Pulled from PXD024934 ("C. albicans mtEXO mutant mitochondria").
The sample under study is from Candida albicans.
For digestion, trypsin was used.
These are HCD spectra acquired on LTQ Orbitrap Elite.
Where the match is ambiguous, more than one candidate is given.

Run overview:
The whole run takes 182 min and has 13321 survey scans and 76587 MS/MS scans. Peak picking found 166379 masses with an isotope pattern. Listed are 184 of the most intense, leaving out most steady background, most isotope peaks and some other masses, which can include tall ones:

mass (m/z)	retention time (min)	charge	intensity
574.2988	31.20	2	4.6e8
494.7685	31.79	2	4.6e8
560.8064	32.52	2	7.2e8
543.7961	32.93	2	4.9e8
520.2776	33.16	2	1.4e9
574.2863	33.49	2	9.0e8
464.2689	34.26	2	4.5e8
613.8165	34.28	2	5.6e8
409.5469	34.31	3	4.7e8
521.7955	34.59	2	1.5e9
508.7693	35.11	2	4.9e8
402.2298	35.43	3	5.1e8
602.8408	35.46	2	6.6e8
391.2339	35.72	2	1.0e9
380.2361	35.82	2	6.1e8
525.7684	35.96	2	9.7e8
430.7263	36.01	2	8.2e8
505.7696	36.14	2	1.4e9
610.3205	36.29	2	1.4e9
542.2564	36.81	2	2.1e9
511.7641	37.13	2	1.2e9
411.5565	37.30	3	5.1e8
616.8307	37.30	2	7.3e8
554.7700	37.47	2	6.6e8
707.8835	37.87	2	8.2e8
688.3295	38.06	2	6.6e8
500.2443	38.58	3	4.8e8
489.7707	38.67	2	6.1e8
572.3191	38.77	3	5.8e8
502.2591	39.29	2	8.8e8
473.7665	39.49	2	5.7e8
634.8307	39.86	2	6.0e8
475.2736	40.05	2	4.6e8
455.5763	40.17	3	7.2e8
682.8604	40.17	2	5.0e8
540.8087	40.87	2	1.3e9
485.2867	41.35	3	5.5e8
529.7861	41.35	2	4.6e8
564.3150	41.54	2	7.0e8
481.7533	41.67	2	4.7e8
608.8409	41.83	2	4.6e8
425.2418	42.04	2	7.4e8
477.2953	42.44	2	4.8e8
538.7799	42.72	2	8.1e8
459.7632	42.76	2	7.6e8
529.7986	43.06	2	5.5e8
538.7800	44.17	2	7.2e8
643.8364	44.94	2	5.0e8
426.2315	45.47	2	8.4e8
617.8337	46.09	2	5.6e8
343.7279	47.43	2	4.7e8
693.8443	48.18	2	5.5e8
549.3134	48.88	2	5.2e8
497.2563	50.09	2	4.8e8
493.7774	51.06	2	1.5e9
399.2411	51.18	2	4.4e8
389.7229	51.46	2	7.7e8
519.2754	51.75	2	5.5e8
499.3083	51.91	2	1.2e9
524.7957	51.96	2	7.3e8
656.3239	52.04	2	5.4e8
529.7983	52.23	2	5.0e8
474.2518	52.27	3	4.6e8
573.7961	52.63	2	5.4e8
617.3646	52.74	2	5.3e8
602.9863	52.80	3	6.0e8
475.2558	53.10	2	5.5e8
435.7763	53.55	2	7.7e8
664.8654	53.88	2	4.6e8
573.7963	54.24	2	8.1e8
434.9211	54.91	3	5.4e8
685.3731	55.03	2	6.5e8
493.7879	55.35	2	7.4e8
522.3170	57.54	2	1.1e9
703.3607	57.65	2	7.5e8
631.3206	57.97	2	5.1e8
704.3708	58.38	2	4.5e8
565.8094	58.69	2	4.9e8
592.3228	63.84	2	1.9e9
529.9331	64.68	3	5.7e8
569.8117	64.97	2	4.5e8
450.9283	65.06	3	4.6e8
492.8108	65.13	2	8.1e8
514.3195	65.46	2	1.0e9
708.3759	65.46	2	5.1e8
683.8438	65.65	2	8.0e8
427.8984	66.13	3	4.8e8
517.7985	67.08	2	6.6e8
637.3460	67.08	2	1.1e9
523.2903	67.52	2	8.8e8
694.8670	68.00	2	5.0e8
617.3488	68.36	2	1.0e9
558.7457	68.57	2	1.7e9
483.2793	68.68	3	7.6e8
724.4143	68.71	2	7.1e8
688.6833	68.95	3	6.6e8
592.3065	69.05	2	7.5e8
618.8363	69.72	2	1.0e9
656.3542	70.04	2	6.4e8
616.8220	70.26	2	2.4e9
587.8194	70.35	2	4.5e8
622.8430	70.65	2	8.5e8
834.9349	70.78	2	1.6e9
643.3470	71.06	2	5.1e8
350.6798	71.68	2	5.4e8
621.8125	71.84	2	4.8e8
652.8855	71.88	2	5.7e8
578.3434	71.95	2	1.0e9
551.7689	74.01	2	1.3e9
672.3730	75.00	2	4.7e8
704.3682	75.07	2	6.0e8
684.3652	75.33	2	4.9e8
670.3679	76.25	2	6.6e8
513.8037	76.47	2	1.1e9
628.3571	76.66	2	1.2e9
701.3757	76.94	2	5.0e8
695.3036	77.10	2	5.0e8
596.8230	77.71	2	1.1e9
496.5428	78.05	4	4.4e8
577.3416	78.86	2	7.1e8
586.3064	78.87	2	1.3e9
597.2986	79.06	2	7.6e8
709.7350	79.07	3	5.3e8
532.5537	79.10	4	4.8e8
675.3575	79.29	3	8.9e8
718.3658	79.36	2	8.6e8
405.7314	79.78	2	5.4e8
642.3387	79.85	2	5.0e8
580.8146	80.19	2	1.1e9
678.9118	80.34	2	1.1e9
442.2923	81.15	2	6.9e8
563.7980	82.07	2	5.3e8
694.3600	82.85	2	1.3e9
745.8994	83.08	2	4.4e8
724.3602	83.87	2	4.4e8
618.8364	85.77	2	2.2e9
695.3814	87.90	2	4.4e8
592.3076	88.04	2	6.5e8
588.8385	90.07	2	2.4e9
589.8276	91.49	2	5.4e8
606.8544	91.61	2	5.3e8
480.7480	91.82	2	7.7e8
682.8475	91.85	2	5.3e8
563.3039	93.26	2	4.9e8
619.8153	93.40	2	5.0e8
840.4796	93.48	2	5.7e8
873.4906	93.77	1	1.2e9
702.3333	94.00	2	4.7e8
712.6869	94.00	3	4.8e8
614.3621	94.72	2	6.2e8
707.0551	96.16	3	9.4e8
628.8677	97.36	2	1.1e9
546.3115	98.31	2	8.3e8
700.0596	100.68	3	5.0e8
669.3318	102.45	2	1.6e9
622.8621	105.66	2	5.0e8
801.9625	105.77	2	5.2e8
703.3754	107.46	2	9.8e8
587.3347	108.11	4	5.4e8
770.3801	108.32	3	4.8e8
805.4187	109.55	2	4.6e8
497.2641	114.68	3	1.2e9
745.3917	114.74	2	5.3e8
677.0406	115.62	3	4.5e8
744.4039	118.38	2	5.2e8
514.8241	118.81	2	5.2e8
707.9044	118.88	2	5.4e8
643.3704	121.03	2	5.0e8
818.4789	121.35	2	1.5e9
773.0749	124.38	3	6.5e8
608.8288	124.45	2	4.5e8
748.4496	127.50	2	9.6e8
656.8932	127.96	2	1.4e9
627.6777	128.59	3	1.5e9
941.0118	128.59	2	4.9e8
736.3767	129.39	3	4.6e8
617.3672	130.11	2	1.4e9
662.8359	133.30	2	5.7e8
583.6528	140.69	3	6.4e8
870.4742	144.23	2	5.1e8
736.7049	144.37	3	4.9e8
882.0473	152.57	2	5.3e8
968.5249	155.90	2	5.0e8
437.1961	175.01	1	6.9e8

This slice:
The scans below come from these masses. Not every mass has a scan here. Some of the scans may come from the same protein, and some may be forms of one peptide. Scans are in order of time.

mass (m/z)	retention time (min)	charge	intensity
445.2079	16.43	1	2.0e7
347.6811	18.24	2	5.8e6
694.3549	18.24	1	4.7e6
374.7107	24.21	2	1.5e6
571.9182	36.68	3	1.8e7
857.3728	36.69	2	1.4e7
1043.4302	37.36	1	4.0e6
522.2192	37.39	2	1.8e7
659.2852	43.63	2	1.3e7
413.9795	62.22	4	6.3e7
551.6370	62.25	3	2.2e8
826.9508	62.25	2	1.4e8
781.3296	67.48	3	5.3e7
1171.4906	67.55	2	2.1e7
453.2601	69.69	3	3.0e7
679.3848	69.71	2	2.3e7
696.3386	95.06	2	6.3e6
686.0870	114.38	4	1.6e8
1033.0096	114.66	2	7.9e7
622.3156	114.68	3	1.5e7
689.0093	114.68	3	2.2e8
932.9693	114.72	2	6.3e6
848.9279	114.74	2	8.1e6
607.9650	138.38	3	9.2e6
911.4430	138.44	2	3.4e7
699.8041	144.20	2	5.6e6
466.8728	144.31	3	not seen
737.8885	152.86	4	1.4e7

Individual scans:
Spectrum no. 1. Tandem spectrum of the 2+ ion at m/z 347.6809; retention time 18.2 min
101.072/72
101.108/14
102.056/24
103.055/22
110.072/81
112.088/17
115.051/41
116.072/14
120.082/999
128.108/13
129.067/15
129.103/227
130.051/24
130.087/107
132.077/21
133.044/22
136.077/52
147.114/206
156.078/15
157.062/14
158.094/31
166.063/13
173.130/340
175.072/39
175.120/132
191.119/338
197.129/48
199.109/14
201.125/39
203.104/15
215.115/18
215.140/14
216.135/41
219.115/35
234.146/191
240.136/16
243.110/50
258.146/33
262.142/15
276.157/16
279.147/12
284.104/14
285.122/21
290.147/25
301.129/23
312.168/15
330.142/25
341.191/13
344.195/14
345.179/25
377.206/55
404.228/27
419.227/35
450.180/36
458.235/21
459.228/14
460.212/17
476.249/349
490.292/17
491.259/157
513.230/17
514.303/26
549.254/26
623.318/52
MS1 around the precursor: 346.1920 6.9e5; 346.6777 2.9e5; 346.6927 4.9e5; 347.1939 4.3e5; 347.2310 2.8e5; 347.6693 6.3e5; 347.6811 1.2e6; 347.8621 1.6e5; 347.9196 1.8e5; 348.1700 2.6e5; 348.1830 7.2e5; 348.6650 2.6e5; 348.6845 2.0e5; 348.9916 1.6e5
Candidate: AFGGQSK (almost certain)
Protein: Succinate dehydrogenase [ubiquinone] flavoprotein subunit, mitochondrial (SDH12, Q5A1E8)
Fragment assignments: imm. Q 101.072, imm. K 101.108, int. GG 115.051, imm. F 120.082, y_1-H2O 129.103, y_1-NH3 130.087, y_1 147.114, a_2 191.119, y_2-H2O 216.135, b_2 219.115, y_2 234.146, int. GGQ 243.110, int. GGQS 330.142, y_3-H2O 344.195, y_3-NH3 345.179, y_4 419.227, y_5-H2O 458.235, y_5 476.249, y_6 623.318

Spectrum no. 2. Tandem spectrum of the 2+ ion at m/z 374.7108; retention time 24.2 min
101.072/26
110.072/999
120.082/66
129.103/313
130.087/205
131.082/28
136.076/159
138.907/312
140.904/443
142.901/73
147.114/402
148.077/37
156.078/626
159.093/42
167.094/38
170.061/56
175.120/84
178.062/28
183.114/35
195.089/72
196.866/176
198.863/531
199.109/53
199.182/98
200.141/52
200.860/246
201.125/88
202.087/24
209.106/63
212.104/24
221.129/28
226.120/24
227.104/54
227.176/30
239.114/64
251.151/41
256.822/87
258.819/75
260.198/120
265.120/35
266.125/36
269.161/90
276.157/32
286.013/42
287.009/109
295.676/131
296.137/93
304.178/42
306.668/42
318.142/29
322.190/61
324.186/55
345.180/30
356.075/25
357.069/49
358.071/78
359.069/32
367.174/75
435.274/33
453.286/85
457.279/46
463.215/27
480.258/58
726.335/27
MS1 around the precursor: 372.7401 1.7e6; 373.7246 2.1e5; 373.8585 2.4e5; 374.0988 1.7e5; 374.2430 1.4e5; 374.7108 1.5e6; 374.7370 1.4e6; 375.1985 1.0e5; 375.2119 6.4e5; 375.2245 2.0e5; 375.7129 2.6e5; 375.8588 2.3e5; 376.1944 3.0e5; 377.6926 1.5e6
Candidate: TGHALLH (almost certain)
Protein: Succinate dehydrogenase [ubiquinone] flavoprotein subunit, mitochondrial (SDH12, Q5A1E8)
Fragment assignments: imm. H 110.072, a_2 131.082, y_1 156.078, y_2-H2O 251.151, int. GHA 266.125, y_2 269.161, y_5^2+ 295.676, b_3 296.137, int. HAL 322.190, y_6^2+ 324.186, b_4 367.174, y_4-H2O 435.274, y_4 453.286, b_5 480.258

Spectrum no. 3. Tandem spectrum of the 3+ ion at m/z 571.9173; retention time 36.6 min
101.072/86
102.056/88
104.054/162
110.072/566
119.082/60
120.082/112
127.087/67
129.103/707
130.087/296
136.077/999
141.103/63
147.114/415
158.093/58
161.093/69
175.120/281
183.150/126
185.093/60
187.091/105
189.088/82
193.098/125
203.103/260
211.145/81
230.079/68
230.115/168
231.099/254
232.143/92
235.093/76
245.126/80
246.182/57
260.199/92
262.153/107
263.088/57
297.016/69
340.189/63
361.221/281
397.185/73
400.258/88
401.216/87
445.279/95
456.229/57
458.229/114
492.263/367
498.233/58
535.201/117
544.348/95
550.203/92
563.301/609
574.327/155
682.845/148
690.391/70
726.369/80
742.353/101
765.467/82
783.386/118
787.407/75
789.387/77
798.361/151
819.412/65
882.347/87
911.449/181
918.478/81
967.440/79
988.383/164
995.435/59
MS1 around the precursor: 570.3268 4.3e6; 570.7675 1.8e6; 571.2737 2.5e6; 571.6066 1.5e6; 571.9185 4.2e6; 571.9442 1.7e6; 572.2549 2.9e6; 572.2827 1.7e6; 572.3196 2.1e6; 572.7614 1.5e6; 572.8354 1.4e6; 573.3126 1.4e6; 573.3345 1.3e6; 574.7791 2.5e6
Candidate: TSAHTC(+57.02)TGDGYAMVSR (almost certain)
Protein: Succinate dehydrogenase [ubiquinone] flavoprotein subunit, mitochondrial (SDH12, Q5A1E8)
Fragment assignments: imm. M 104.054, imm. H 110.072, imm. Y 136.077, y_1-NH3 158.093, a_2 161.093, y_1 175.120, b_2 189.088, int. GDG 230.079, y_2-NH3 245.126, y_2 262.153, y_3 361.221, b_4 397.185, y_4 492.263, b_5 498.233, y_5 563.301, y_6 726.369, y_7 783.386, b_10 988.383

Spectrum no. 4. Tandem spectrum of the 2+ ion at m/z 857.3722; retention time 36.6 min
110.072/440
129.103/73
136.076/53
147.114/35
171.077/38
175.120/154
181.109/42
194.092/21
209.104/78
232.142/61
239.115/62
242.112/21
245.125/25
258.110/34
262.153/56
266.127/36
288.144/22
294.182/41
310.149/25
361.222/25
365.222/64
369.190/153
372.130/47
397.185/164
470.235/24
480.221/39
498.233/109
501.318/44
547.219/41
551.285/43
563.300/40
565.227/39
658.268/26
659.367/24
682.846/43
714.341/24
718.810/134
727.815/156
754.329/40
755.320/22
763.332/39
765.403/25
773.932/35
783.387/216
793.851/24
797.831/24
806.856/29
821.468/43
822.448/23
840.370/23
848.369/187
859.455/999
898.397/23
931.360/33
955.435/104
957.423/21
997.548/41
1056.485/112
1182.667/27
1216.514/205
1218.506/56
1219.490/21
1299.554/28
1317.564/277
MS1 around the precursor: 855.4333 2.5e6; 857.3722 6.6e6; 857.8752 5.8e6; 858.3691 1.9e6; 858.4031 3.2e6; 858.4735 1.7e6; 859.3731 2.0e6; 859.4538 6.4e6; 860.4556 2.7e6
Same neutral mass as scan 3, in a different charge state and at about the same time. Recurring here: that scan's b_4, b_5, y_1, y_2, y_3, y_5 and y_7.
Candidate: TSAHTC(+57.02)TGDGYAMVSR (almost certain)
Protein: Succinate dehydrogenase [ubiquinone] flavoprotein subunit, mitochondrial (SDH12, Q5A1E8)
Fragment assignments: imm. H 110.072, imm. Y 136.076, b_2-H2O 171.077, y_1 175.120, int. AH-CO 181.109, int. AH 209.104, int. HT 239.115, b_3-H2O 242.112, y_2-NH3 245.125, y_2 262.153, y_3 361.222, a_4 369.190, b_4 397.185, a_5 470.235, b_5-H2O 480.221, b_5 498.233, y_5 563.300, b_6 658.268, y_13-H2O^2+ 718.810, y_13^2+ 727.815, y_14-H2O^2+ 754.329, y_14^2+ 763.332, y_7 783.387, y_15^2+ 806.856, p-H2O^2+ 848.369, b_9 931.360, y_9 955.435, y_10 1056.485, y_11 1216.514, y_12-H2O 1299.554, y_12 1317.564

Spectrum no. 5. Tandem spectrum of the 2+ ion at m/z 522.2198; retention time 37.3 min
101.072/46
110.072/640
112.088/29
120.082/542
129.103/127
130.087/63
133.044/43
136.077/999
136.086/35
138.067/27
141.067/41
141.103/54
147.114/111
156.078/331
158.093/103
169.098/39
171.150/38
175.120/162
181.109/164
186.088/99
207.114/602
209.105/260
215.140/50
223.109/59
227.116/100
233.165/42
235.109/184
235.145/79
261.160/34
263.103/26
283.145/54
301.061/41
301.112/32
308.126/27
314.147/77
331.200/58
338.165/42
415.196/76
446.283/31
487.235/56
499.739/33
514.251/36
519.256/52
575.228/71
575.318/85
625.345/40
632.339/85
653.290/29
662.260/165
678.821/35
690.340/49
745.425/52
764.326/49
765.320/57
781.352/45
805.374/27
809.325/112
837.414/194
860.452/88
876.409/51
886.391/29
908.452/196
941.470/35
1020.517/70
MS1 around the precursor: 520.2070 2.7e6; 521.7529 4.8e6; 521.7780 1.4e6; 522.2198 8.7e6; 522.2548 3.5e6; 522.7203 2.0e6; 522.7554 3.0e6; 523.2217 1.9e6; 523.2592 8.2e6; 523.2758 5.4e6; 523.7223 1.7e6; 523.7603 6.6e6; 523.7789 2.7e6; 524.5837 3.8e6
Candidate: AYFSC(+57.02)TSAH (almost certain)
Protein: Succinate dehydrogenase [ubiquinone] flavoprotein subunit, mitochondrial (SDH12, Q5A1E8)
Fragment assignments: imm. H 110.072, imm. F 120.082, imm. C(cam) 133.044, imm. Y 136.077, y_1-H2O 138.067, y_1 156.078, a_2 207.114, y_2-H2O 209.105, y_2 227.116, b_2 235.109, y_3 314.147, y_4 415.196, y_5 575.228, y_6 662.260, y_7 809.325

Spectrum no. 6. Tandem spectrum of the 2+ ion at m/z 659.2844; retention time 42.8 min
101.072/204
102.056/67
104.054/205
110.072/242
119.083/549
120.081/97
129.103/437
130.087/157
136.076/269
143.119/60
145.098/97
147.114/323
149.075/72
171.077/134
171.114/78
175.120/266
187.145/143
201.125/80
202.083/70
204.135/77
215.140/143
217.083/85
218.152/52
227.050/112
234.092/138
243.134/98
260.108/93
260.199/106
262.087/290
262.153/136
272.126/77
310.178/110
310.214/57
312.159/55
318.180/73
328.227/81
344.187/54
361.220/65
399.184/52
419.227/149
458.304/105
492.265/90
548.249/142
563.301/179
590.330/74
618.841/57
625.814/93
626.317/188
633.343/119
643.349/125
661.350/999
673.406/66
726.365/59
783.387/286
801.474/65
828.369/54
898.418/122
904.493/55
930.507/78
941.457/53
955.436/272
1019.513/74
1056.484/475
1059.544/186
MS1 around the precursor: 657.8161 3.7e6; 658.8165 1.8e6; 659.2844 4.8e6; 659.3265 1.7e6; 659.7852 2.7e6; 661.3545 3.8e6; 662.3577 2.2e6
Compared with scan 4, the neutral mass is about 396.18 Da lighter. The peaks in common include scan 4's y_1, y_2, y_3, y_5, y_7, y_9 and y_10. Shifted by that mass: scan 4's b_6 to 262.087 (b_2 here).
Candidate: TC(+57.02)TGDGYAMVSR (almost certain)
Protein: Succinate dehydrogenase [ubiquinone] flavoprotein subunit, mitochondrial (SDH12, Q5A1E8)
Fragment assignments: imm. M 104.054, imm. Y 136.076, y_1 175.120, a_2 234.092, b_2 262.087, y_2 262.153, y_3 361.220, y_4 492.265, y_5 563.301, y_6 726.365, y_7 783.387, y_8 898.418, y_9 955.436, y_10 1056.484

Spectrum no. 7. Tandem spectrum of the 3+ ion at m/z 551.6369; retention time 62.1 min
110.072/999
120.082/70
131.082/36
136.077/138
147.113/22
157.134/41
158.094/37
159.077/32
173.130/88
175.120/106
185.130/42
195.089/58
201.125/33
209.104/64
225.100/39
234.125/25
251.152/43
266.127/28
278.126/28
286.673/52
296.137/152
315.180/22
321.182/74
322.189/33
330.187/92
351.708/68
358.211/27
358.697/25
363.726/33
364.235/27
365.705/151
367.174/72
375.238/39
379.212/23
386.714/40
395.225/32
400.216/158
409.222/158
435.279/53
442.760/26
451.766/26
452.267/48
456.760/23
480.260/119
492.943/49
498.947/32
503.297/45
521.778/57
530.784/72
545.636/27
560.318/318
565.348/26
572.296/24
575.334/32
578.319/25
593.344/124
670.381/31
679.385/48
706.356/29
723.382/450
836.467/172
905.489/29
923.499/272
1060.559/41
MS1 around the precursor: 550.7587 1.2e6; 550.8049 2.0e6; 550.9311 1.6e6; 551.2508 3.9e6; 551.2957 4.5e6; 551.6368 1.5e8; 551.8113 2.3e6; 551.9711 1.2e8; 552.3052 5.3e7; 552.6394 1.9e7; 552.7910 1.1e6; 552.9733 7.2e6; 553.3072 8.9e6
Compared with scan 2, this peptide measures about 904.48 Da heavier. Recurring here: scan 2's b_3, b_4 and b_5. Moved by the same mass: scan 2's y_1 to 1060.559 (y_9 here).
Candidate: TGHALLHSLYGQSLR (almost certain)
Protein: Succinate dehydrogenase [ubiquinone] flavoprotein subunit, mitochondrial (SDH12, Q5A1E8)
Fragment assignments: imm. H 110.072, a_2 131.082, imm. Y 136.077, int. AL-CO 157.134, y_1-NH3 158.094, b_2 159.077, int. SL-CO 173.130, y_1 175.120, int. AL 185.130, int. GH 195.089, int. SL 201.125, int. HA 209.104, int. HS 225.100, int. LH 251.152, int. GHA 266.127, b_3-H2O 278.126, b_3 296.137, int. HAL 322.189, y_3-NH3 358.211, int. LLH 364.235, b_7^2+ 365.705, b_4 367.174, y_3 375.238, int. GHAL 379.212, b_8-H2O^2+ 400.216, b_8^2+ 409.222, a_5 452.267, b_9-H2O^2+ 456.760, b_5 480.260, y_13^3+ 498.947, y_4 503.297, y_9-H2O^2+ 521.778, y_9^2+ 530.784, p-H2O^3+ 545.636, y_5 560.318, a_6 565.348, b_6-H2O 575.334, y_10-H2O^2+ 578.319, b_6 593.344, y_12-H2O^2+ 670.381, y_12^2+ 679.385, y_6-NH3 706.356, y_6 723.382, y_7 836.467, y_8-H2O 905.489, y_8 923.499, y_9 1060.559

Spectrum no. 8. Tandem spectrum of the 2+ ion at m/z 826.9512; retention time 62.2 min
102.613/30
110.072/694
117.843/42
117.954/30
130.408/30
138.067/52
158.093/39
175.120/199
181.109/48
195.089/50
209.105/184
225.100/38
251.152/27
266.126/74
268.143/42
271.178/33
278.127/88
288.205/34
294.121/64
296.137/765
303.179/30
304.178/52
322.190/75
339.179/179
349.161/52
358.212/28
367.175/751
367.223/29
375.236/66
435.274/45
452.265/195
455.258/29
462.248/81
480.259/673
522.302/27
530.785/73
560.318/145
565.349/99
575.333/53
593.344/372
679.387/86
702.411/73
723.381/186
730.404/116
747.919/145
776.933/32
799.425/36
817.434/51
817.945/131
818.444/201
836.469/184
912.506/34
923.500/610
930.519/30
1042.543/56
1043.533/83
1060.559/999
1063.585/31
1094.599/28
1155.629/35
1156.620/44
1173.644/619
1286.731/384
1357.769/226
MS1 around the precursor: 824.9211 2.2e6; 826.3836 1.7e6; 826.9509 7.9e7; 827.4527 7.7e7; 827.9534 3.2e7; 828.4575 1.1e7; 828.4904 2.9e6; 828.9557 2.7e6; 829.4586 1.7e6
The same neutral mass as scan 7, at another charge and at about the same time. The peaks in common include scan 7's y_3, y_5, y_6, y_7, y_8, y_9, y_9^2+ and y_12^2+.
Candidate: TGHALLHSLYGQSLR (almost certain)
Protein: Succinate dehydrogenase [ubiquinone] flavoprotein subunit, mitochondrial (SDH12, Q5A1E8)
Fragment assignments: imm. H 110.072, y_1-NH3 158.093, y_1 175.120, int. HA-CO 181.109, int. GH 195.089, int. HA 209.105, int. HS 225.100, int. LH 251.152, int. GHA 266.126, a_3 268.143, y_2-NH3 271.178, b_3-H2O 278.127, y_2 288.205, b_3 296.137, int. HAL 322.190, a_4 339.179, b_4-H2O 349.161, y_3-NH3 358.212, b_4 367.175, y_3 375.236, int. HALL 435.274, a_5 452.265, b_5 480.259, y_9^2+ 530.785, y_5 560.318, a_6 565.349, b_6-H2O 575.333, b_6 593.344, y_12^2+ 679.387, a_7 702.411, y_6 723.381, b_7 730.404, y_13^2+ 747.919, b_8-H2O 799.425, b_8 817.434, p-H2O^2+ 817.945, p-NH3^2+ 818.444, y_7 836.469, b_9-H2O 912.506, y_8 923.500, b_9 930.519, y_9-H2O 1042.543, y_9-NH3 1043.533, y_9 1060.559, y_10-H2O 1155.629, y_10-NH3 1156.620, y_10 1173.644, y_11 1286.731, y_12 1357.769

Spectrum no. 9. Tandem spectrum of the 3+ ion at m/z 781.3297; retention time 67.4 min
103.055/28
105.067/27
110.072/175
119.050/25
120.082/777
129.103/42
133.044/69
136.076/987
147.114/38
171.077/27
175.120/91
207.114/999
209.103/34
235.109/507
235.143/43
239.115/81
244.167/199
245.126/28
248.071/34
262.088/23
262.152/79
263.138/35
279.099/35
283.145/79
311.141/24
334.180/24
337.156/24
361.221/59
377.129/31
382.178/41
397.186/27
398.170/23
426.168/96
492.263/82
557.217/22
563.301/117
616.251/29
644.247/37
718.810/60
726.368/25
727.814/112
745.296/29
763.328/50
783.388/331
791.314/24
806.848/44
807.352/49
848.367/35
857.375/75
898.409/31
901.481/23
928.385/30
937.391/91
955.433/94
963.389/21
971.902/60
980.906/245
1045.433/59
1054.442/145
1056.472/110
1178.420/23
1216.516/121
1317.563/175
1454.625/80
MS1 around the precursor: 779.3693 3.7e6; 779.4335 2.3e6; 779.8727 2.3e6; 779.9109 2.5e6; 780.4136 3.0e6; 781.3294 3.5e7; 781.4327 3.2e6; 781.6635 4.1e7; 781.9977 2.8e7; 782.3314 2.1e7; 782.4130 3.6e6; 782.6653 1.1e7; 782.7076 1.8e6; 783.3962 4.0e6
Relative to scan 3, this peptide measures about 628.24 Da heavier. Recurring here: that scan's y_1, y_2, y_3, y_4, y_5, y_6 and y_7.
Candidate: AYFSC(+57.02)TSAHTC(+57.02)TGDGYAMVSR (almost certain)
Protein: Succinate dehydrogenase [ubiquinone] flavoprotein subunit, mitochondrial (SDH12, Q5A1E8)
Fragment assignments: imm. H 110.072, imm. F 120.082, imm. C(cam) 133.044, imm. Y 136.076, y_1 175.120, a_2 207.114, int. AH 209.103, b_2 235.109, int. HT 239.115, y_2-NH3 245.126, int. SC(+57.02) 248.071, int. C(+57.02)T 262.088, y_2 262.152, int. YF-CO 283.145, int. YF 311.141, y_3 361.221, b_3 382.178, int. TSAH 397.186, int. YFS 398.170, y_4 492.263, y_5 563.301, y_13-H2O^2+ 718.810, y_6 726.368, y_13^2+ 727.814, y_14^2+ 763.328, y_7 783.388, y_15^2+ 806.848, y_15^2+ isotope 807.352, y_16-H2O^2+ 848.367, y_16^2+ 857.375, y_8 898.409, y_17-H2O^2+ 928.385, y_17^2+ 937.391, y_9 955.433, y_18-H2O^2+ 971.902, y_18^2+ 980.906, y_19-H2O^2+ 1045.433, y_19^2+ 1054.442, y_11 1216.516, y_12 1317.563, y_13 1454.625

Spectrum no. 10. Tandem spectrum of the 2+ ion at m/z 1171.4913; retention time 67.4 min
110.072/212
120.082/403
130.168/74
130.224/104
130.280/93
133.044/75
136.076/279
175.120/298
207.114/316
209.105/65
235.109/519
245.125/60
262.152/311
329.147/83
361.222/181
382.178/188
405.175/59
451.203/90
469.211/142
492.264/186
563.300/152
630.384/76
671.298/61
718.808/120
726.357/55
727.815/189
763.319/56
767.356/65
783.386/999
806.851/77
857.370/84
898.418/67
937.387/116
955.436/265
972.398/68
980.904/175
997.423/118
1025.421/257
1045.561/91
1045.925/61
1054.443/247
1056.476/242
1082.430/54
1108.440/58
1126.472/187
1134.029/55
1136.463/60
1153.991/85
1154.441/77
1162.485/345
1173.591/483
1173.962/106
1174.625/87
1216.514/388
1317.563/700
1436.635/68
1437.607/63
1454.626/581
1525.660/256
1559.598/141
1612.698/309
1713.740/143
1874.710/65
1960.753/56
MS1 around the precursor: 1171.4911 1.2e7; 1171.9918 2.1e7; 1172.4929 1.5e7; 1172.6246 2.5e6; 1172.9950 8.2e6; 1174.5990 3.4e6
The same neutral mass as scan 9, in a different charge state and at about the same time. The peaks in common include that scan's y_12, y_13, y_13^2+, y_15^2+, y_16^2+, y_17^2+, y_18^2+ and y_19^2+.
Candidate: AYFSC(+57.02)TSAHTC(+57.02)TGDGYAMVSR (almost certain)
Protein: Succinate dehydrogenase [ubiquinone] flavoprotein subunit, mitochondrial (SDH12, Q5A1E8)
Fragment assignments: imm. H 110.072, imm. F 120.082, imm. C(cam) 133.044, imm. Y 136.076, y_1 175.120, a_2 207.114, int. AH 209.105, b_2 235.109, y_2-NH3 245.125, y_2 262.152, y_3 361.222, b_3 382.178, b_4-H2O 451.203, b_4 469.211, y_4 492.264, y_5 563.300, y_13-H2O^2+ 718.808, y_6 726.357, y_13^2+ 727.815, y_7 783.386, y_15^2+ 806.851, y_16^2+ 857.370, y_8 898.418, y_17^2+ 937.387, y_9 955.436, y_18-NH3^2+ 972.398, y_18^2+ 980.904, a_9 997.423, b_9 1025.421, y_19-NH3^2+ 1045.925, y_19^2+ 1054.443, y_10 1056.476, b_10 1126.472, p-H2O^2+ 1162.485, y_11 1216.514, y_12 1317.563, y_13-NH3 1437.607, y_13 1454.626, y_14 1525.660, b_14 1559.598, y_15 1612.698, y_16 1713.740

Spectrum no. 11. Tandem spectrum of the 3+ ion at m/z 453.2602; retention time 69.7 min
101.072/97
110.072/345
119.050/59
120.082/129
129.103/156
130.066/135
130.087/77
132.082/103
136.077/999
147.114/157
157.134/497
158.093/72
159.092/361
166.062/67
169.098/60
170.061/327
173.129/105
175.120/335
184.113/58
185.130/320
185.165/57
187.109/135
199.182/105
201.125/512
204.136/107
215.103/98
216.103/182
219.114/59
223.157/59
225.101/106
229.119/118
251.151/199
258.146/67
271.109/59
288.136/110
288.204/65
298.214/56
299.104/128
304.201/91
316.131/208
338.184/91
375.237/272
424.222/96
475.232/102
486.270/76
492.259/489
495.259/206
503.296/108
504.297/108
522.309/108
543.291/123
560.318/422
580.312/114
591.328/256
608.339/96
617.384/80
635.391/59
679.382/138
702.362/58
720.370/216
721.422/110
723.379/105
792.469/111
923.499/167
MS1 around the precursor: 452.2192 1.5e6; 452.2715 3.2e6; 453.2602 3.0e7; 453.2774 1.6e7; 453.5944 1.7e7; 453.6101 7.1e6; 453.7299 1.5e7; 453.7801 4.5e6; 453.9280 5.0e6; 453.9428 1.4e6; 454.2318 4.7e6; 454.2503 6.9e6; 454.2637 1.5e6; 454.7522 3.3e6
Relative to scan 8, the neutral mass is about 295.13 Da lighter. Recurring here: scan 8's y_1, y_2, y_3, y_5, y_6 and y_8. Moved by the same mass: that scan's b_5 to 185.130 (b_2 here), b_6 to 298.214 (b_3 here), b_8 to 522.309 (b_5 here), b_9 to 635.391 (b_6 here).
Candidate: ALLHSLYGQSLR (almost certain)
Protein: Succinate dehydrogenase [ubiquinone] flavoprotein subunit, mitochondrial (SDH12, Q5A1E8)
Fragment assignments: imm. Q 101.072, imm. H 110.072, imm. Y 136.077, a_2 157.134, y_1-NH3 158.093, int. SL-CO 173.129, y_1 175.120, b_2 185.130, int. SL 201.125, int. LH-CO 223.157, int. HS 225.101, int. LH 251.151, y_2 288.204, b_3 298.214, int. LHS 338.184, y_3 375.237, y_4-NH3 486.270, y_4 503.296, b_5-H2O 504.297, b_5 522.309, y_5-NH3 543.291, y_5 560.318, b_6-H2O 617.384, b_6 635.391, p^2+ 679.382, y_6 723.379, y_8 923.499

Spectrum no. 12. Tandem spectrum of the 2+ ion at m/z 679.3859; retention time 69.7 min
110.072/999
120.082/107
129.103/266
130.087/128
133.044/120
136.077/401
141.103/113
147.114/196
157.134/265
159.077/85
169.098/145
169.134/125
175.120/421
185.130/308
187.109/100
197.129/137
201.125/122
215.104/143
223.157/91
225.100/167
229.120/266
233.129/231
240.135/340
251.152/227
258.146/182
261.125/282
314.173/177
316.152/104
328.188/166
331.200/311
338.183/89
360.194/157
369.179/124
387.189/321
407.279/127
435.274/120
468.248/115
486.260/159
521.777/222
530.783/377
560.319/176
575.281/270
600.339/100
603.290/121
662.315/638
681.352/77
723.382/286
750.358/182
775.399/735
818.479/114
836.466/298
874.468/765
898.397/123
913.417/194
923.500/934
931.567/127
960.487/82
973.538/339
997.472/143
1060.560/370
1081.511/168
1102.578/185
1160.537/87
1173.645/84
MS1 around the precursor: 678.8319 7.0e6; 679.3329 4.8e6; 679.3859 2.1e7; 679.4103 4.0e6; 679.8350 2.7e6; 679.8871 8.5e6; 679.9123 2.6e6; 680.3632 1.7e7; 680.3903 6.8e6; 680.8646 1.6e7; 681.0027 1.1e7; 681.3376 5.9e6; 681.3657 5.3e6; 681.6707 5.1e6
The same neutral mass as scan 11, in a different charge state and at about the same time. Shared peaks include scan 11's b_2, y_1, y_5, y_6 and y_8.
Candidate: ALLHSLYGQSLR (almost certain)
Protein: Succinate dehydrogenase [ubiquinone] flavoprotein subunit, mitochondrial (SDH12, Q5A1E8)
Fragment assignments: imm. H 110.072, imm. Y 136.077, a_2 157.134, y_1 175.120, b_2 185.130, int. LHS 338.183, a_4 407.279, b_4 435.274, y_9-H2O^2+ 521.777, y_9^2+ 530.783, y_5 560.319, y_6 723.382, y_7 836.466, y_8 923.500, y_9 1060.560, y_10 1173.645

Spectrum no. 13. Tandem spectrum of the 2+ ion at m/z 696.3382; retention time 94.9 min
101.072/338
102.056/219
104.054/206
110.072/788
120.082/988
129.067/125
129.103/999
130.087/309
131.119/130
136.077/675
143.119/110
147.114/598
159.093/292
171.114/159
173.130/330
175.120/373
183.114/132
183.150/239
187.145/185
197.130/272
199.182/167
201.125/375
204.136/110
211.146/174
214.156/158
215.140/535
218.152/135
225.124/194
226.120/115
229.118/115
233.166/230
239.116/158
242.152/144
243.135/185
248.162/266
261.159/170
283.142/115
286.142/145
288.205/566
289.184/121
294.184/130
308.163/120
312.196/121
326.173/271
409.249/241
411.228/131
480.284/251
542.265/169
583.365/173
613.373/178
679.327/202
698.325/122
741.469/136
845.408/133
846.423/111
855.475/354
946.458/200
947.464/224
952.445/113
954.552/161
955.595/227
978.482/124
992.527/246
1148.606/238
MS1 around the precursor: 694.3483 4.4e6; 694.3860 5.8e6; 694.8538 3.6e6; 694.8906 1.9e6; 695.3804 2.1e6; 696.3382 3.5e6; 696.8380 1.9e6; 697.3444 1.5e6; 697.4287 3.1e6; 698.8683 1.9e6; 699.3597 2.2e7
Candidate: LGDQDAIHYMTK (almost certain)
Protein: Succinate dehydrogenase [ubiquinone] flavoprotein subunit, mitochondrial (SDH12, Q5A1E8)
Fragment assignments: imm. Q 101.072, imm. M 104.054, imm. H 110.072, y_1-H2O 129.103, y_1-NH3 130.087, imm. Y 136.077, a_2 143.119, y_1 147.114, b_2 171.114, y_2 248.162, b_3 286.142, y_4 542.265, y_5 679.327, y_7-NH3 846.423, y_8 978.482

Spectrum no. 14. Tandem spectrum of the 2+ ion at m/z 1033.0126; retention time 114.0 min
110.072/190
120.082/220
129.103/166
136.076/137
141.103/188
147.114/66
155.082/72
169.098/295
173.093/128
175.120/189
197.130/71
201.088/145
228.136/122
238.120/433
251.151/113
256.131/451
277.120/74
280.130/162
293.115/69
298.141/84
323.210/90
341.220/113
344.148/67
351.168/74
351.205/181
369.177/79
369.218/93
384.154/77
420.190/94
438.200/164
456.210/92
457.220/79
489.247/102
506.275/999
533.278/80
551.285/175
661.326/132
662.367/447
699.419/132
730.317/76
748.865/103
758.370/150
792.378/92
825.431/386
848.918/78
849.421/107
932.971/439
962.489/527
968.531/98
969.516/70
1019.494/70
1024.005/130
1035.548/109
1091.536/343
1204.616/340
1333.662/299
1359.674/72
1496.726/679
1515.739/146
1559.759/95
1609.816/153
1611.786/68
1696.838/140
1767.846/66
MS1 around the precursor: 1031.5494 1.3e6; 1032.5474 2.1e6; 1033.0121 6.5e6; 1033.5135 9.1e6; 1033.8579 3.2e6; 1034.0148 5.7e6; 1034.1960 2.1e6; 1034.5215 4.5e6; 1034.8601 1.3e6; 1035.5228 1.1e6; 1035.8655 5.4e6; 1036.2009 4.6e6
Candidate: EAPASIYELEHYGVPFSR (almost certain)
Protein: Succinate dehydrogenase [ubiquinone] flavoprotein subunit, mitochondrial (SDH12, Q5A1E8)
Fragment assignments: imm. H 110.072, imm. F 120.082, imm. Y 136.076, int. AP-CO 141.103, int. AP 169.098, a_2 173.093, y_1 175.120, int. VP 197.130, b_2 201.088, int. PAS-H2O 238.120, int. PAS 256.131, b_3-H2O 280.130, int. YE 293.115, b_3 298.141, b_4-H2O 351.168, b_4 369.177, int. PASI 369.218, b_5-H2O 438.200, b_5 456.210, int. HYGV 457.220, y_4-NH3 489.247, y_4 506.275, b_6-H2O 551.285, int. PASIYE 661.326, y_6 662.367, y_12^2+ 748.865, y_7 825.431, y_14^2+ 848.918, y_14^2+ isotope 849.421, y_16^2+ 932.971, y_8 962.489, p-H2O^2+ 1024.005, y_9 1091.536, y_10 1204.616, y_11 1333.662, y_12 1496.726, b_14 1559.759, y_13 1609.816, y_14 1696.838

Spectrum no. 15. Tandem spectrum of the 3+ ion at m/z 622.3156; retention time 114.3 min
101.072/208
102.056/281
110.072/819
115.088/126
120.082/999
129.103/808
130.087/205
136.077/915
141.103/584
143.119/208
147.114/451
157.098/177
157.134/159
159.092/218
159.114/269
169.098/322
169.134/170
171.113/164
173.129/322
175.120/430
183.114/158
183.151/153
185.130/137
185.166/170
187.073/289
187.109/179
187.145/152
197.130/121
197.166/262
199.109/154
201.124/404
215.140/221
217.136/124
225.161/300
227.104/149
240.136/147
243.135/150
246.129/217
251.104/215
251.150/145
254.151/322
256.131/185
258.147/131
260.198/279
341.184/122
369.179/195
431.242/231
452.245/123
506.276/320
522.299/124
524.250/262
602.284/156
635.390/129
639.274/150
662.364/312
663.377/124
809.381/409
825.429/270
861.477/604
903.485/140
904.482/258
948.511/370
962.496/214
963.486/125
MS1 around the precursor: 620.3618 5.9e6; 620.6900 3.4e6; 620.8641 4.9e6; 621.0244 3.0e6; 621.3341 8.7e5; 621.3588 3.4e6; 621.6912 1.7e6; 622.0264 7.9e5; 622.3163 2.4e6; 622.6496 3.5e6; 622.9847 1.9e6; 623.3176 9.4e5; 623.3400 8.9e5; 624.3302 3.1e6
Against scan 14, the neutral mass is about 200.09 Da lighter. The two peak together, so the shorter may have broken off the longer in the ion source. Shared peaks include scan 14's y_1, y_4, y_6, y_7 and y_8. Moved by the same mass: scan 14's b_5 to 256.131 (b_3 here).
Candidate: PASIYELEHYGVPFSR (more likely than not)
Protein: Succinate dehydrogenase [ubiquinone] flavoprotein subunit, mitochondrial (SDH12, Q5A1E8), if the peptide is right
Fragment assignments: imm. E 102.056, imm. H 110.072, imm. F 120.082, imm. Y 136.077, a_2 141.103, b_2 169.098, y_1 175.120, int. GVP 254.151, b_3 256.131, y_4 506.276, b_10^2+ 602.284, y_6 662.364, y_7 825.429, y_8 962.496

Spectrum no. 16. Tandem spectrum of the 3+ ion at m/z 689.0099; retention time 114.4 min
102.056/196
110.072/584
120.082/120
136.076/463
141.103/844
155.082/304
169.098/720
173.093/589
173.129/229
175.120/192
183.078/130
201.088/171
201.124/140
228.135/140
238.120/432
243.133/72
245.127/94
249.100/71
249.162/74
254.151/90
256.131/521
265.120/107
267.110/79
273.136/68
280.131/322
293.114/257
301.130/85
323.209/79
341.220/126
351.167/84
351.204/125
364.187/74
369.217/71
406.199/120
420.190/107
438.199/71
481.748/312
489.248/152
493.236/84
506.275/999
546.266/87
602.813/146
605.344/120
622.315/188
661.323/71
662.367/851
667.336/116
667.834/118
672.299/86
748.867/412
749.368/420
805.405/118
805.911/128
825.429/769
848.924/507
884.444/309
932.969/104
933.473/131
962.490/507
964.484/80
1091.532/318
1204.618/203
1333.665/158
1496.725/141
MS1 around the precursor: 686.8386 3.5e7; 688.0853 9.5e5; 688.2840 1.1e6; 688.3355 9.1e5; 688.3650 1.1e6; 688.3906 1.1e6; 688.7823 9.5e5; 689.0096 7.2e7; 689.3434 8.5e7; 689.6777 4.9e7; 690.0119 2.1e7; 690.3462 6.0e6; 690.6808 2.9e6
The same neutral mass as scan 14, at another charge and at about the same time. The peaks in common include scan 14's y_8, y_9, y_10, y_11, y_12, y_12^2+, y_14^2+ and y_16^2+.
Candidate: EAPASIYELEHYGVPFSR (almost certain)
Protein: Succinate dehydrogenase [ubiquinone] flavoprotein subunit, mitochondrial (SDH12, Q5A1E8)
Fragment assignments: a_1 102.056, imm. H 110.072, imm. F 120.082, imm. Y 136.076, int. AP-CO 141.103, int. AP 169.098, a_2 173.093, int. SI-CO 173.129, y_1 175.120, b_2-H2O 183.078, b_2 201.088, int. SI 201.124, int. PAS-H2O 238.120, int. EL 243.133, y_2-NH3 245.127, int. EH-H2O 249.100, int. GVP 254.151, int. PAS 256.131, int. YE-CO 265.120, int. EH 267.110, int. HY-CO 273.136, b_3-H2O 280.131, int. YE 293.114, int. HY 301.130, b_4-H2O 351.167, int. SIY 364.187, int. PASI 369.217, int. IYE 406.199, b_5-H2O 438.199, y_8^2+ 481.748, y_4-NH3 489.248, int. SIYE 493.236, y_4 506.275, y_9^2+ 546.266, y_10^2+ 602.813, y_5 605.344, y_16^3+ 622.315, int. PASIYE 661.323, y_6 662.367, y_11^2+ 667.336, y_11^2+ isotope 667.834, y_12^2+ 748.867, y_12^2+ isotope 749.368, y_13^2+ 805.405, y_13^2+ isotope 805.911, y_7 825.429, y_14^2+ 848.924, y_15^2+ 884.444, y_16^2+ 932.969, y_16^2+ isotope 933.473, y_8 962.490, y_9 1091.532, y_10 1204.618, y_11 1333.665, y_12 1496.725

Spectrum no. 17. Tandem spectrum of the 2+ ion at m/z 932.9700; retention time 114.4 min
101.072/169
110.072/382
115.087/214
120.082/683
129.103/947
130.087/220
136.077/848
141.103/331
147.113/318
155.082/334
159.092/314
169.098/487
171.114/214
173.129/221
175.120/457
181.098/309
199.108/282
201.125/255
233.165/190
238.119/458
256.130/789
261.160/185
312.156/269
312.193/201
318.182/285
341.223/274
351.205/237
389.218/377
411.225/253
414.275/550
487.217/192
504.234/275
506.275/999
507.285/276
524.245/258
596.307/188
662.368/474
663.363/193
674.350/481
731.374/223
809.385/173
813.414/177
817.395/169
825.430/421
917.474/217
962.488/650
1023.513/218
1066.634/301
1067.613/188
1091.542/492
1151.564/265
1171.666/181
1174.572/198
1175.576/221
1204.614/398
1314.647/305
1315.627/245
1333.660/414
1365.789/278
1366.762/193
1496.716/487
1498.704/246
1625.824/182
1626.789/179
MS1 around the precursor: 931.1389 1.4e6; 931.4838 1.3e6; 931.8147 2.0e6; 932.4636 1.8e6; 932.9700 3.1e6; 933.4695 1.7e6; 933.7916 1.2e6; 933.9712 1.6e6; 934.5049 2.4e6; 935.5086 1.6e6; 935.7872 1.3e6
Compared with scan 16, the neutral mass is about 200.08 Da lighter. Shared peaks include that scan's y_4, y_6, y_7, y_8, y_9, y_10, y_11 and y_12.
Candidate: PASIYELEHYGVPFSR (almost certain)
Protein: Succinate dehydrogenase [ubiquinone] flavoprotein subunit, mitochondrial (SDH12, Q5A1E8)
Fragment assignments: imm. H 110.072, imm. F 120.082, imm. Y 136.077, a_2 141.103, b_2 169.098, int. SI-CO 173.129, y_1 175.120, int. SI 201.125, b_3-H2O 238.119, b_3 256.130, b_4-H2O 351.205, y_4 506.275, y_6 662.368, y_7 825.430, y_8 962.488, y_9 1091.542, y_10 1204.614, y_11 1333.660, y_12 1496.716

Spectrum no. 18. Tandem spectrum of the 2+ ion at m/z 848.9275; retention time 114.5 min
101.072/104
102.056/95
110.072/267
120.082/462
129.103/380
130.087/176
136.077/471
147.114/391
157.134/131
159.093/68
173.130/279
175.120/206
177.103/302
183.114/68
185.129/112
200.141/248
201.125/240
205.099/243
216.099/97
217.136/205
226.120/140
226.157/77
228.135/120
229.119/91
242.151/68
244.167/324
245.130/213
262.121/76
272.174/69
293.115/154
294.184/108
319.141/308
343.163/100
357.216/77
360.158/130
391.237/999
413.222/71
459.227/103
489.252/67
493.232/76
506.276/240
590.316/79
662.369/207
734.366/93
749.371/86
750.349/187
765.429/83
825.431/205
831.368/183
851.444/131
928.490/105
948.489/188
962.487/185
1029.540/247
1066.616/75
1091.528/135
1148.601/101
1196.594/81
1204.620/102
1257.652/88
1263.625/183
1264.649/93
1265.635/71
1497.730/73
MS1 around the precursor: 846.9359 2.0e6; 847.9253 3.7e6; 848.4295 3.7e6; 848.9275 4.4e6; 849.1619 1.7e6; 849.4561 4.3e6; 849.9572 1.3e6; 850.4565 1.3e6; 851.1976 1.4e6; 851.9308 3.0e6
Compared with scan 17, this peptide measures about 168.09 Da lighter. The peaks in common include scan 17's y_1, y_4, y_6, y_7, y_8, y_9 and y_10.
Candidate: SIYELEHYGVPFSR (almost certain)
Protein: Succinate dehydrogenase [ubiquinone] flavoprotein subunit, mitochondrial (SDH12, Q5A1E8)
Fragment assignments: imm. E 102.056, imm. H 110.072, imm. F 120.082, imm. Y 136.077, a_2 173.130, y_1 175.120, b_2-H2O 183.114, b_2 201.125, y_2-NH3 245.130, y_7^2+ 413.222, y_4-NH3 489.252, b_4 493.232, y_4 506.276, y_6 662.369, y_7 825.431, y_8 962.487, y_9 1091.528, y_10 1204.620

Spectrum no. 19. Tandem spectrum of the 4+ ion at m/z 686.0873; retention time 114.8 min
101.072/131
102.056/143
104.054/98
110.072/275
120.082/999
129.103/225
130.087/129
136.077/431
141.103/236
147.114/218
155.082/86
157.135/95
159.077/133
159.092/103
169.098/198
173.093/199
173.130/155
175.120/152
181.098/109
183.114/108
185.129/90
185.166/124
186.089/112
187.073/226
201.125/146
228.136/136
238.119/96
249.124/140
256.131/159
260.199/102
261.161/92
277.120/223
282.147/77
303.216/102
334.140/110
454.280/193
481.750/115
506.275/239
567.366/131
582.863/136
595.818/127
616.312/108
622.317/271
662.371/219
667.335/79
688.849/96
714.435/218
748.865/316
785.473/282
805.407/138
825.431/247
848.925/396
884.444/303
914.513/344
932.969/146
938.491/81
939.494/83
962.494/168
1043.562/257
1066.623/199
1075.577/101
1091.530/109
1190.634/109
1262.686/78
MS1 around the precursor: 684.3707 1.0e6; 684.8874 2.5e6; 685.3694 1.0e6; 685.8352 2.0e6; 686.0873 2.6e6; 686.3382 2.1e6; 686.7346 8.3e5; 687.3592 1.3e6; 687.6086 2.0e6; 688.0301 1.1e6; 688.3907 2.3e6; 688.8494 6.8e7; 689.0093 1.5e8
Against scan 14, the neutral mass is about 676.31 Da heavier. The peaks in common include that scan's y_4, y_6, y_7, y_8, y_9, y_12^2+, y_14^2+ and y_16^2+.
Candidate: HYM(+15.99)TKEAPASIYELEHYGVPFSR (almost certain)
Protein: Succinate dehydrogenase [ubiquinone] flavoprotein subunit, mitochondrial (SDH12, Q5A1E8)
Fragment assignments: imm. E 102.056, imm. M 104.054, imm. H 110.072, imm. F 120.082, imm. Y 136.077, int. AP-CO 141.103, int. AS 159.077, int. AP 169.098, int. SI-CO 173.130, y_1 175.120, int. SI-H2O 183.114, int. SI 201.125, int. PAS-H2O 238.119, int. PAS 256.131, y_8^2+ 481.750, y_4 506.275, y_16^3+ 622.317, y_6 662.371, y_11^2+ 667.335, y_12^2+ 748.865, y_13^2+ 805.407, y_7 825.431, y_14^2+ 848.925, y_15^2+ 884.444, y_16^2+ 932.969, y_8 962.494, y_9 1091.530

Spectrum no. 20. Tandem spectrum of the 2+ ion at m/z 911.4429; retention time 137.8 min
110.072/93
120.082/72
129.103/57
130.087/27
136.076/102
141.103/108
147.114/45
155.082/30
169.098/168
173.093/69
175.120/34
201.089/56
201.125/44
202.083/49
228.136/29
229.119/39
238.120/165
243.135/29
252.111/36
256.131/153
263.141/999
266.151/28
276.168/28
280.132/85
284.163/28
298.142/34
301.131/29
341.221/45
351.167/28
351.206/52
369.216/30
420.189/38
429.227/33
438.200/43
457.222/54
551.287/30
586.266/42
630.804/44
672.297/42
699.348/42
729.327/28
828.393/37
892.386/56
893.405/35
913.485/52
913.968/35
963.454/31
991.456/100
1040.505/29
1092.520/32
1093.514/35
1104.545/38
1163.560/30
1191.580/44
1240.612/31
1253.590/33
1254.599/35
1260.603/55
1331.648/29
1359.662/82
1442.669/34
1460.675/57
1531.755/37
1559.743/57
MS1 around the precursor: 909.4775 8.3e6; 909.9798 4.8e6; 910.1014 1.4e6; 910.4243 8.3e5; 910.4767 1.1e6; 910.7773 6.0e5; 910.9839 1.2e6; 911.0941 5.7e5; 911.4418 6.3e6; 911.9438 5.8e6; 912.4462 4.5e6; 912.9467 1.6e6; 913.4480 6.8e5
Relative to scan 16, this peptide measures about 243.14 Da lighter. Shared peaks include scan 16's b_2. Moved by the same mass: scan 16's y_4 to 263.141 (y_2 here), y_12 to 1253.590 (y_10 here).
Candidate: EAPASIYELEHYGVPF (more likely than not)
Protein: Succinate dehydrogenase [ubiquinone] flavoprotein subunit, mitochondrial (SDH12, Q5A1E8), if the peptide is right
Fragment assignments: imm. H 110.072, imm. F 120.082, imm. Y 136.076, int. AP-CO 141.103, int. AP 169.098, a_2 173.093, b_2 201.089, int. SI 201.125, int. PAS-H2O 238.120, int. EL 243.135, int. PAS 256.131, y_2 263.141, b_3-H2O 280.132, b_3 298.142, int. HY 301.131, b_4-H2O 351.167, int. PASI 369.216, b_5-H2O 438.200, int. HYGV 457.222, b_6-H2O 551.287, y_10 1253.590, y_10 isotope 1254.599, b_13-H2O 1442.669, b_13 1460.675, a_14 1531.755, b_14 1559.743

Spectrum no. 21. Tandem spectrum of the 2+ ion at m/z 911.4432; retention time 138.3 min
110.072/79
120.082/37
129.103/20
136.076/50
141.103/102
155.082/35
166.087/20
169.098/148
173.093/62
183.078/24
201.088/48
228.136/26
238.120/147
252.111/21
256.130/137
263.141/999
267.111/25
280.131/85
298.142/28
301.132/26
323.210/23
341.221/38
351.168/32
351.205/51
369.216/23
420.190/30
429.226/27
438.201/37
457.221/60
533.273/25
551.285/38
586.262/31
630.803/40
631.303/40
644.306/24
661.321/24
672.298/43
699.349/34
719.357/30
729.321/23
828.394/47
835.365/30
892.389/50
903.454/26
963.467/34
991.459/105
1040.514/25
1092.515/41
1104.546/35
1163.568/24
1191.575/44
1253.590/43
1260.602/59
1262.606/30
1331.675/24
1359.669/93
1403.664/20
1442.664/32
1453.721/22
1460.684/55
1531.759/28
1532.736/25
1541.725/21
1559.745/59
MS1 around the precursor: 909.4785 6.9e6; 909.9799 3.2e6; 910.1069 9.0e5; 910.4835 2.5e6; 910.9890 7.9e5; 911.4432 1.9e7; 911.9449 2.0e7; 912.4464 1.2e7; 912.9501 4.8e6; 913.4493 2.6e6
Relative to scan 16, this peptide measures about 243.14 Da lighter. Shared peaks include that scan's b_2. Shifted by that mass: scan 16's y_4 to 263.141 (y_2 here), y_8 to 719.357 (y_6 here), y_12 to 1253.590 (y_10 here).
Candidate: EAPASIYELEHYGVPF (almost certain)
Protein: Succinate dehydrogenase [ubiquinone] flavoprotein subunit, mitochondrial (SDH12, Q5A1E8)
Fragment assignments: imm. H 110.072, imm. F 120.082, imm. Y 136.076, int. AP-CO 141.103, y_1 166.087, int. AP 169.098, a_2 173.093, b_2-H2O 183.078, b_2 201.088, int. PAS-H2O 238.120, int. PAS 256.130, y_2 263.141, int. EH 267.111, b_3-H2O 280.131, b_3 298.142, int. HY 301.132, b_4-H2O 351.168, int. PASI 369.216, b_5-H2O 438.201, int. HYGV 457.221, b_6-H2O 551.285, int. PASIYE 661.321, y_6 719.357, y_10 1253.590, b_12 1403.664, b_13-H2O 1442.664, y_12 1453.721, b_13 1460.684, a_14 1531.759, b_14-H2O 1541.725, b_14 1559.745

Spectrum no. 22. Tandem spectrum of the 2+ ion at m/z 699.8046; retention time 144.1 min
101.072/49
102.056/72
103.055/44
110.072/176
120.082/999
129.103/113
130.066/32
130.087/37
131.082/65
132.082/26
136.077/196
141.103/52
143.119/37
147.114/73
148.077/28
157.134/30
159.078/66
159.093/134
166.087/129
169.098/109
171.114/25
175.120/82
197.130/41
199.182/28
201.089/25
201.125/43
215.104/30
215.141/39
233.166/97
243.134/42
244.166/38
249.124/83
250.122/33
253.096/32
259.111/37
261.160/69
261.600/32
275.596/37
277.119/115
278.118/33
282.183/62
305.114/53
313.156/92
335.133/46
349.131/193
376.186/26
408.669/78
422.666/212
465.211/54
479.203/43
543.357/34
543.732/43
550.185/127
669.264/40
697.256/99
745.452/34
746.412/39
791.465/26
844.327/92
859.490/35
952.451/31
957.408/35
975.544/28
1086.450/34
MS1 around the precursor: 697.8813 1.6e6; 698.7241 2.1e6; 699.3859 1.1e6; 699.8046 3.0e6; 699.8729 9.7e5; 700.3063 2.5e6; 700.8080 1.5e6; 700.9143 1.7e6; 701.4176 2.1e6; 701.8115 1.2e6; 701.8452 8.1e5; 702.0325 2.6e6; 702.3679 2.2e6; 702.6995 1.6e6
Candidate: HDC(+57.02)HFFIEFF (almost certain)
Protein: Succinate dehydrogenase [ubiquinone] flavoprotein subunit, mitochondrial (SDH12, Q5A1E8)
Fragment assignments: imm. E 102.056, imm. H 110.072, imm. F 120.082, y_1-H2O 148.077, y_1 166.087, int. IE-CO 215.141, int. FI-CO 233.166, int. IE 243.134, int. EF-CO 249.124, b_2 253.096, int. EF-H2O 259.111, int. FI 261.160, int. EF 277.119, y_2 313.156, b_5^2+ 349.131, b_6^2+ 422.666, b_8^2+ 543.732, b_4 550.185, a_5 669.264, b_5 697.256, b_6 844.327, b_7 957.408, b_8 1086.450

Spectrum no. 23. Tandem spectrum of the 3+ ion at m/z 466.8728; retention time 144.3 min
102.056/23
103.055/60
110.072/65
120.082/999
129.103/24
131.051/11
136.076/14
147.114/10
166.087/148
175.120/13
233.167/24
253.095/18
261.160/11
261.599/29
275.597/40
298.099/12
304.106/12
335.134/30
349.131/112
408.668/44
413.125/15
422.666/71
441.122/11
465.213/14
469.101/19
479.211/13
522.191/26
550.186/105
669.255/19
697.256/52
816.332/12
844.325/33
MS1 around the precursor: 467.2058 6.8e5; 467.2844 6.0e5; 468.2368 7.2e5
Same neutral mass as scan 22, at another charge and at about the same time. The peaks in common include scan 22's b_2, b_4, b_5, b_5^2+, b_6, b_6^2+ and y_1.
Candidate: HDC(+57.02)HFFIEFF (almost certain)
Protein: Succinate dehydrogenase [ubiquinone] flavoprotein subunit, mitochondrial (SDH12, Q5A1E8)
Fragment assignments: imm. E 102.056, imm. H 110.072, imm. F 120.082, y_1 166.087, int. FI-CO 233.167, b_2 253.095, int. FI 261.160, b_4^2+ 275.597, int. C(+57.02)H 298.099, b_5^2+ 349.131, b_3 413.125, b_6^2+ 422.666, b_7^2+ 479.211, a_4 522.191, b_4 550.186, b_5 697.256, a_6 816.332, b_6 844.325

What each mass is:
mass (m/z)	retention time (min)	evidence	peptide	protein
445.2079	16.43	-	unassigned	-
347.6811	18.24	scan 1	AFGGQSK	SDH12
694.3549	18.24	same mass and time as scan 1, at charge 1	AFGGQSK	SDH12
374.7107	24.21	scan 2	TGHALLH	SDH12
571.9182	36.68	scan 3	TSAHTC(+57.02)TGDGYAMVSR	SDH12
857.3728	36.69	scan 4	TSAHTC(+57.02)TGDGYAMVSR	SDH12
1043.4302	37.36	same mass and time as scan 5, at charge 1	AYFSC(+57.02)TSAH	SDH12
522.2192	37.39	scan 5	AYFSC(+57.02)TSAH	SDH12
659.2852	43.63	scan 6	TC(+57.02)TGDGYAMVSR	SDH12
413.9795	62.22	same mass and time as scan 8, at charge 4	TGHALLHSLYGQSLR	SDH12
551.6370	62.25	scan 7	TGHALLHSLYGQSLR	SDH12
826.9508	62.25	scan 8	TGHALLHSLYGQSLR	SDH12
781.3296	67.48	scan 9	AYFSC(+57.02)TSAHTC(+57.02)TGDGYAMVSR	SDH12
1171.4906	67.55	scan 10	AYFSC(+57.02)TSAHTC(+57.02)TGDGYAMVSR	SDH12
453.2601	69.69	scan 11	ALLHSLYGQSLR	SDH12
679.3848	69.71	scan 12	ALLHSLYGQSLR	SDH12
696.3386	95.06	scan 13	LGDQDAIHYMTK	SDH12
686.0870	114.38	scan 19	HYM(+15.99)TKEAPASIYELEHYGVPFSR	SDH12
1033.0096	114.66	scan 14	EAPASIYELEHYGVPFSR	SDH12
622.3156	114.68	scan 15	PASIYELEHYGVPFSR (uncertain)	SDH12, if the peptide is right
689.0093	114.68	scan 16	EAPASIYELEHYGVPFSR	SDH12
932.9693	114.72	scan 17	PASIYELEHYGVPFSR	SDH12
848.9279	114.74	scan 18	SIYELEHYGVPFSR	SDH12
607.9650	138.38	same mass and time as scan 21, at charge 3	EAPASIYELEHYGVPF	SDH12
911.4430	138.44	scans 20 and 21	EAPASIYELEHYGVPF	SDH12
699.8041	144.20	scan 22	HDC(+57.02)HFFIEFF	SDH12
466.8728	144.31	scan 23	HDC(+57.02)HFFIEFF	SDH12
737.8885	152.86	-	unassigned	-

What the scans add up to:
- Scans 1, 2, 3, 4, 5, 6, 7, 8, 9, 10, 11, 12, 13, 14, 16, 17, 18, 19, 21, 22 and 23: 15 peptides of Succinate dehydrogenase [ubiquinone] flavoprotein subunit, mitochondrial (SDH12, Q5A1E8). These scans cover residues 126-155, 165-171, 189-213 and 255-275 of its 641 residues. Scans 15 and 20 may belong here too.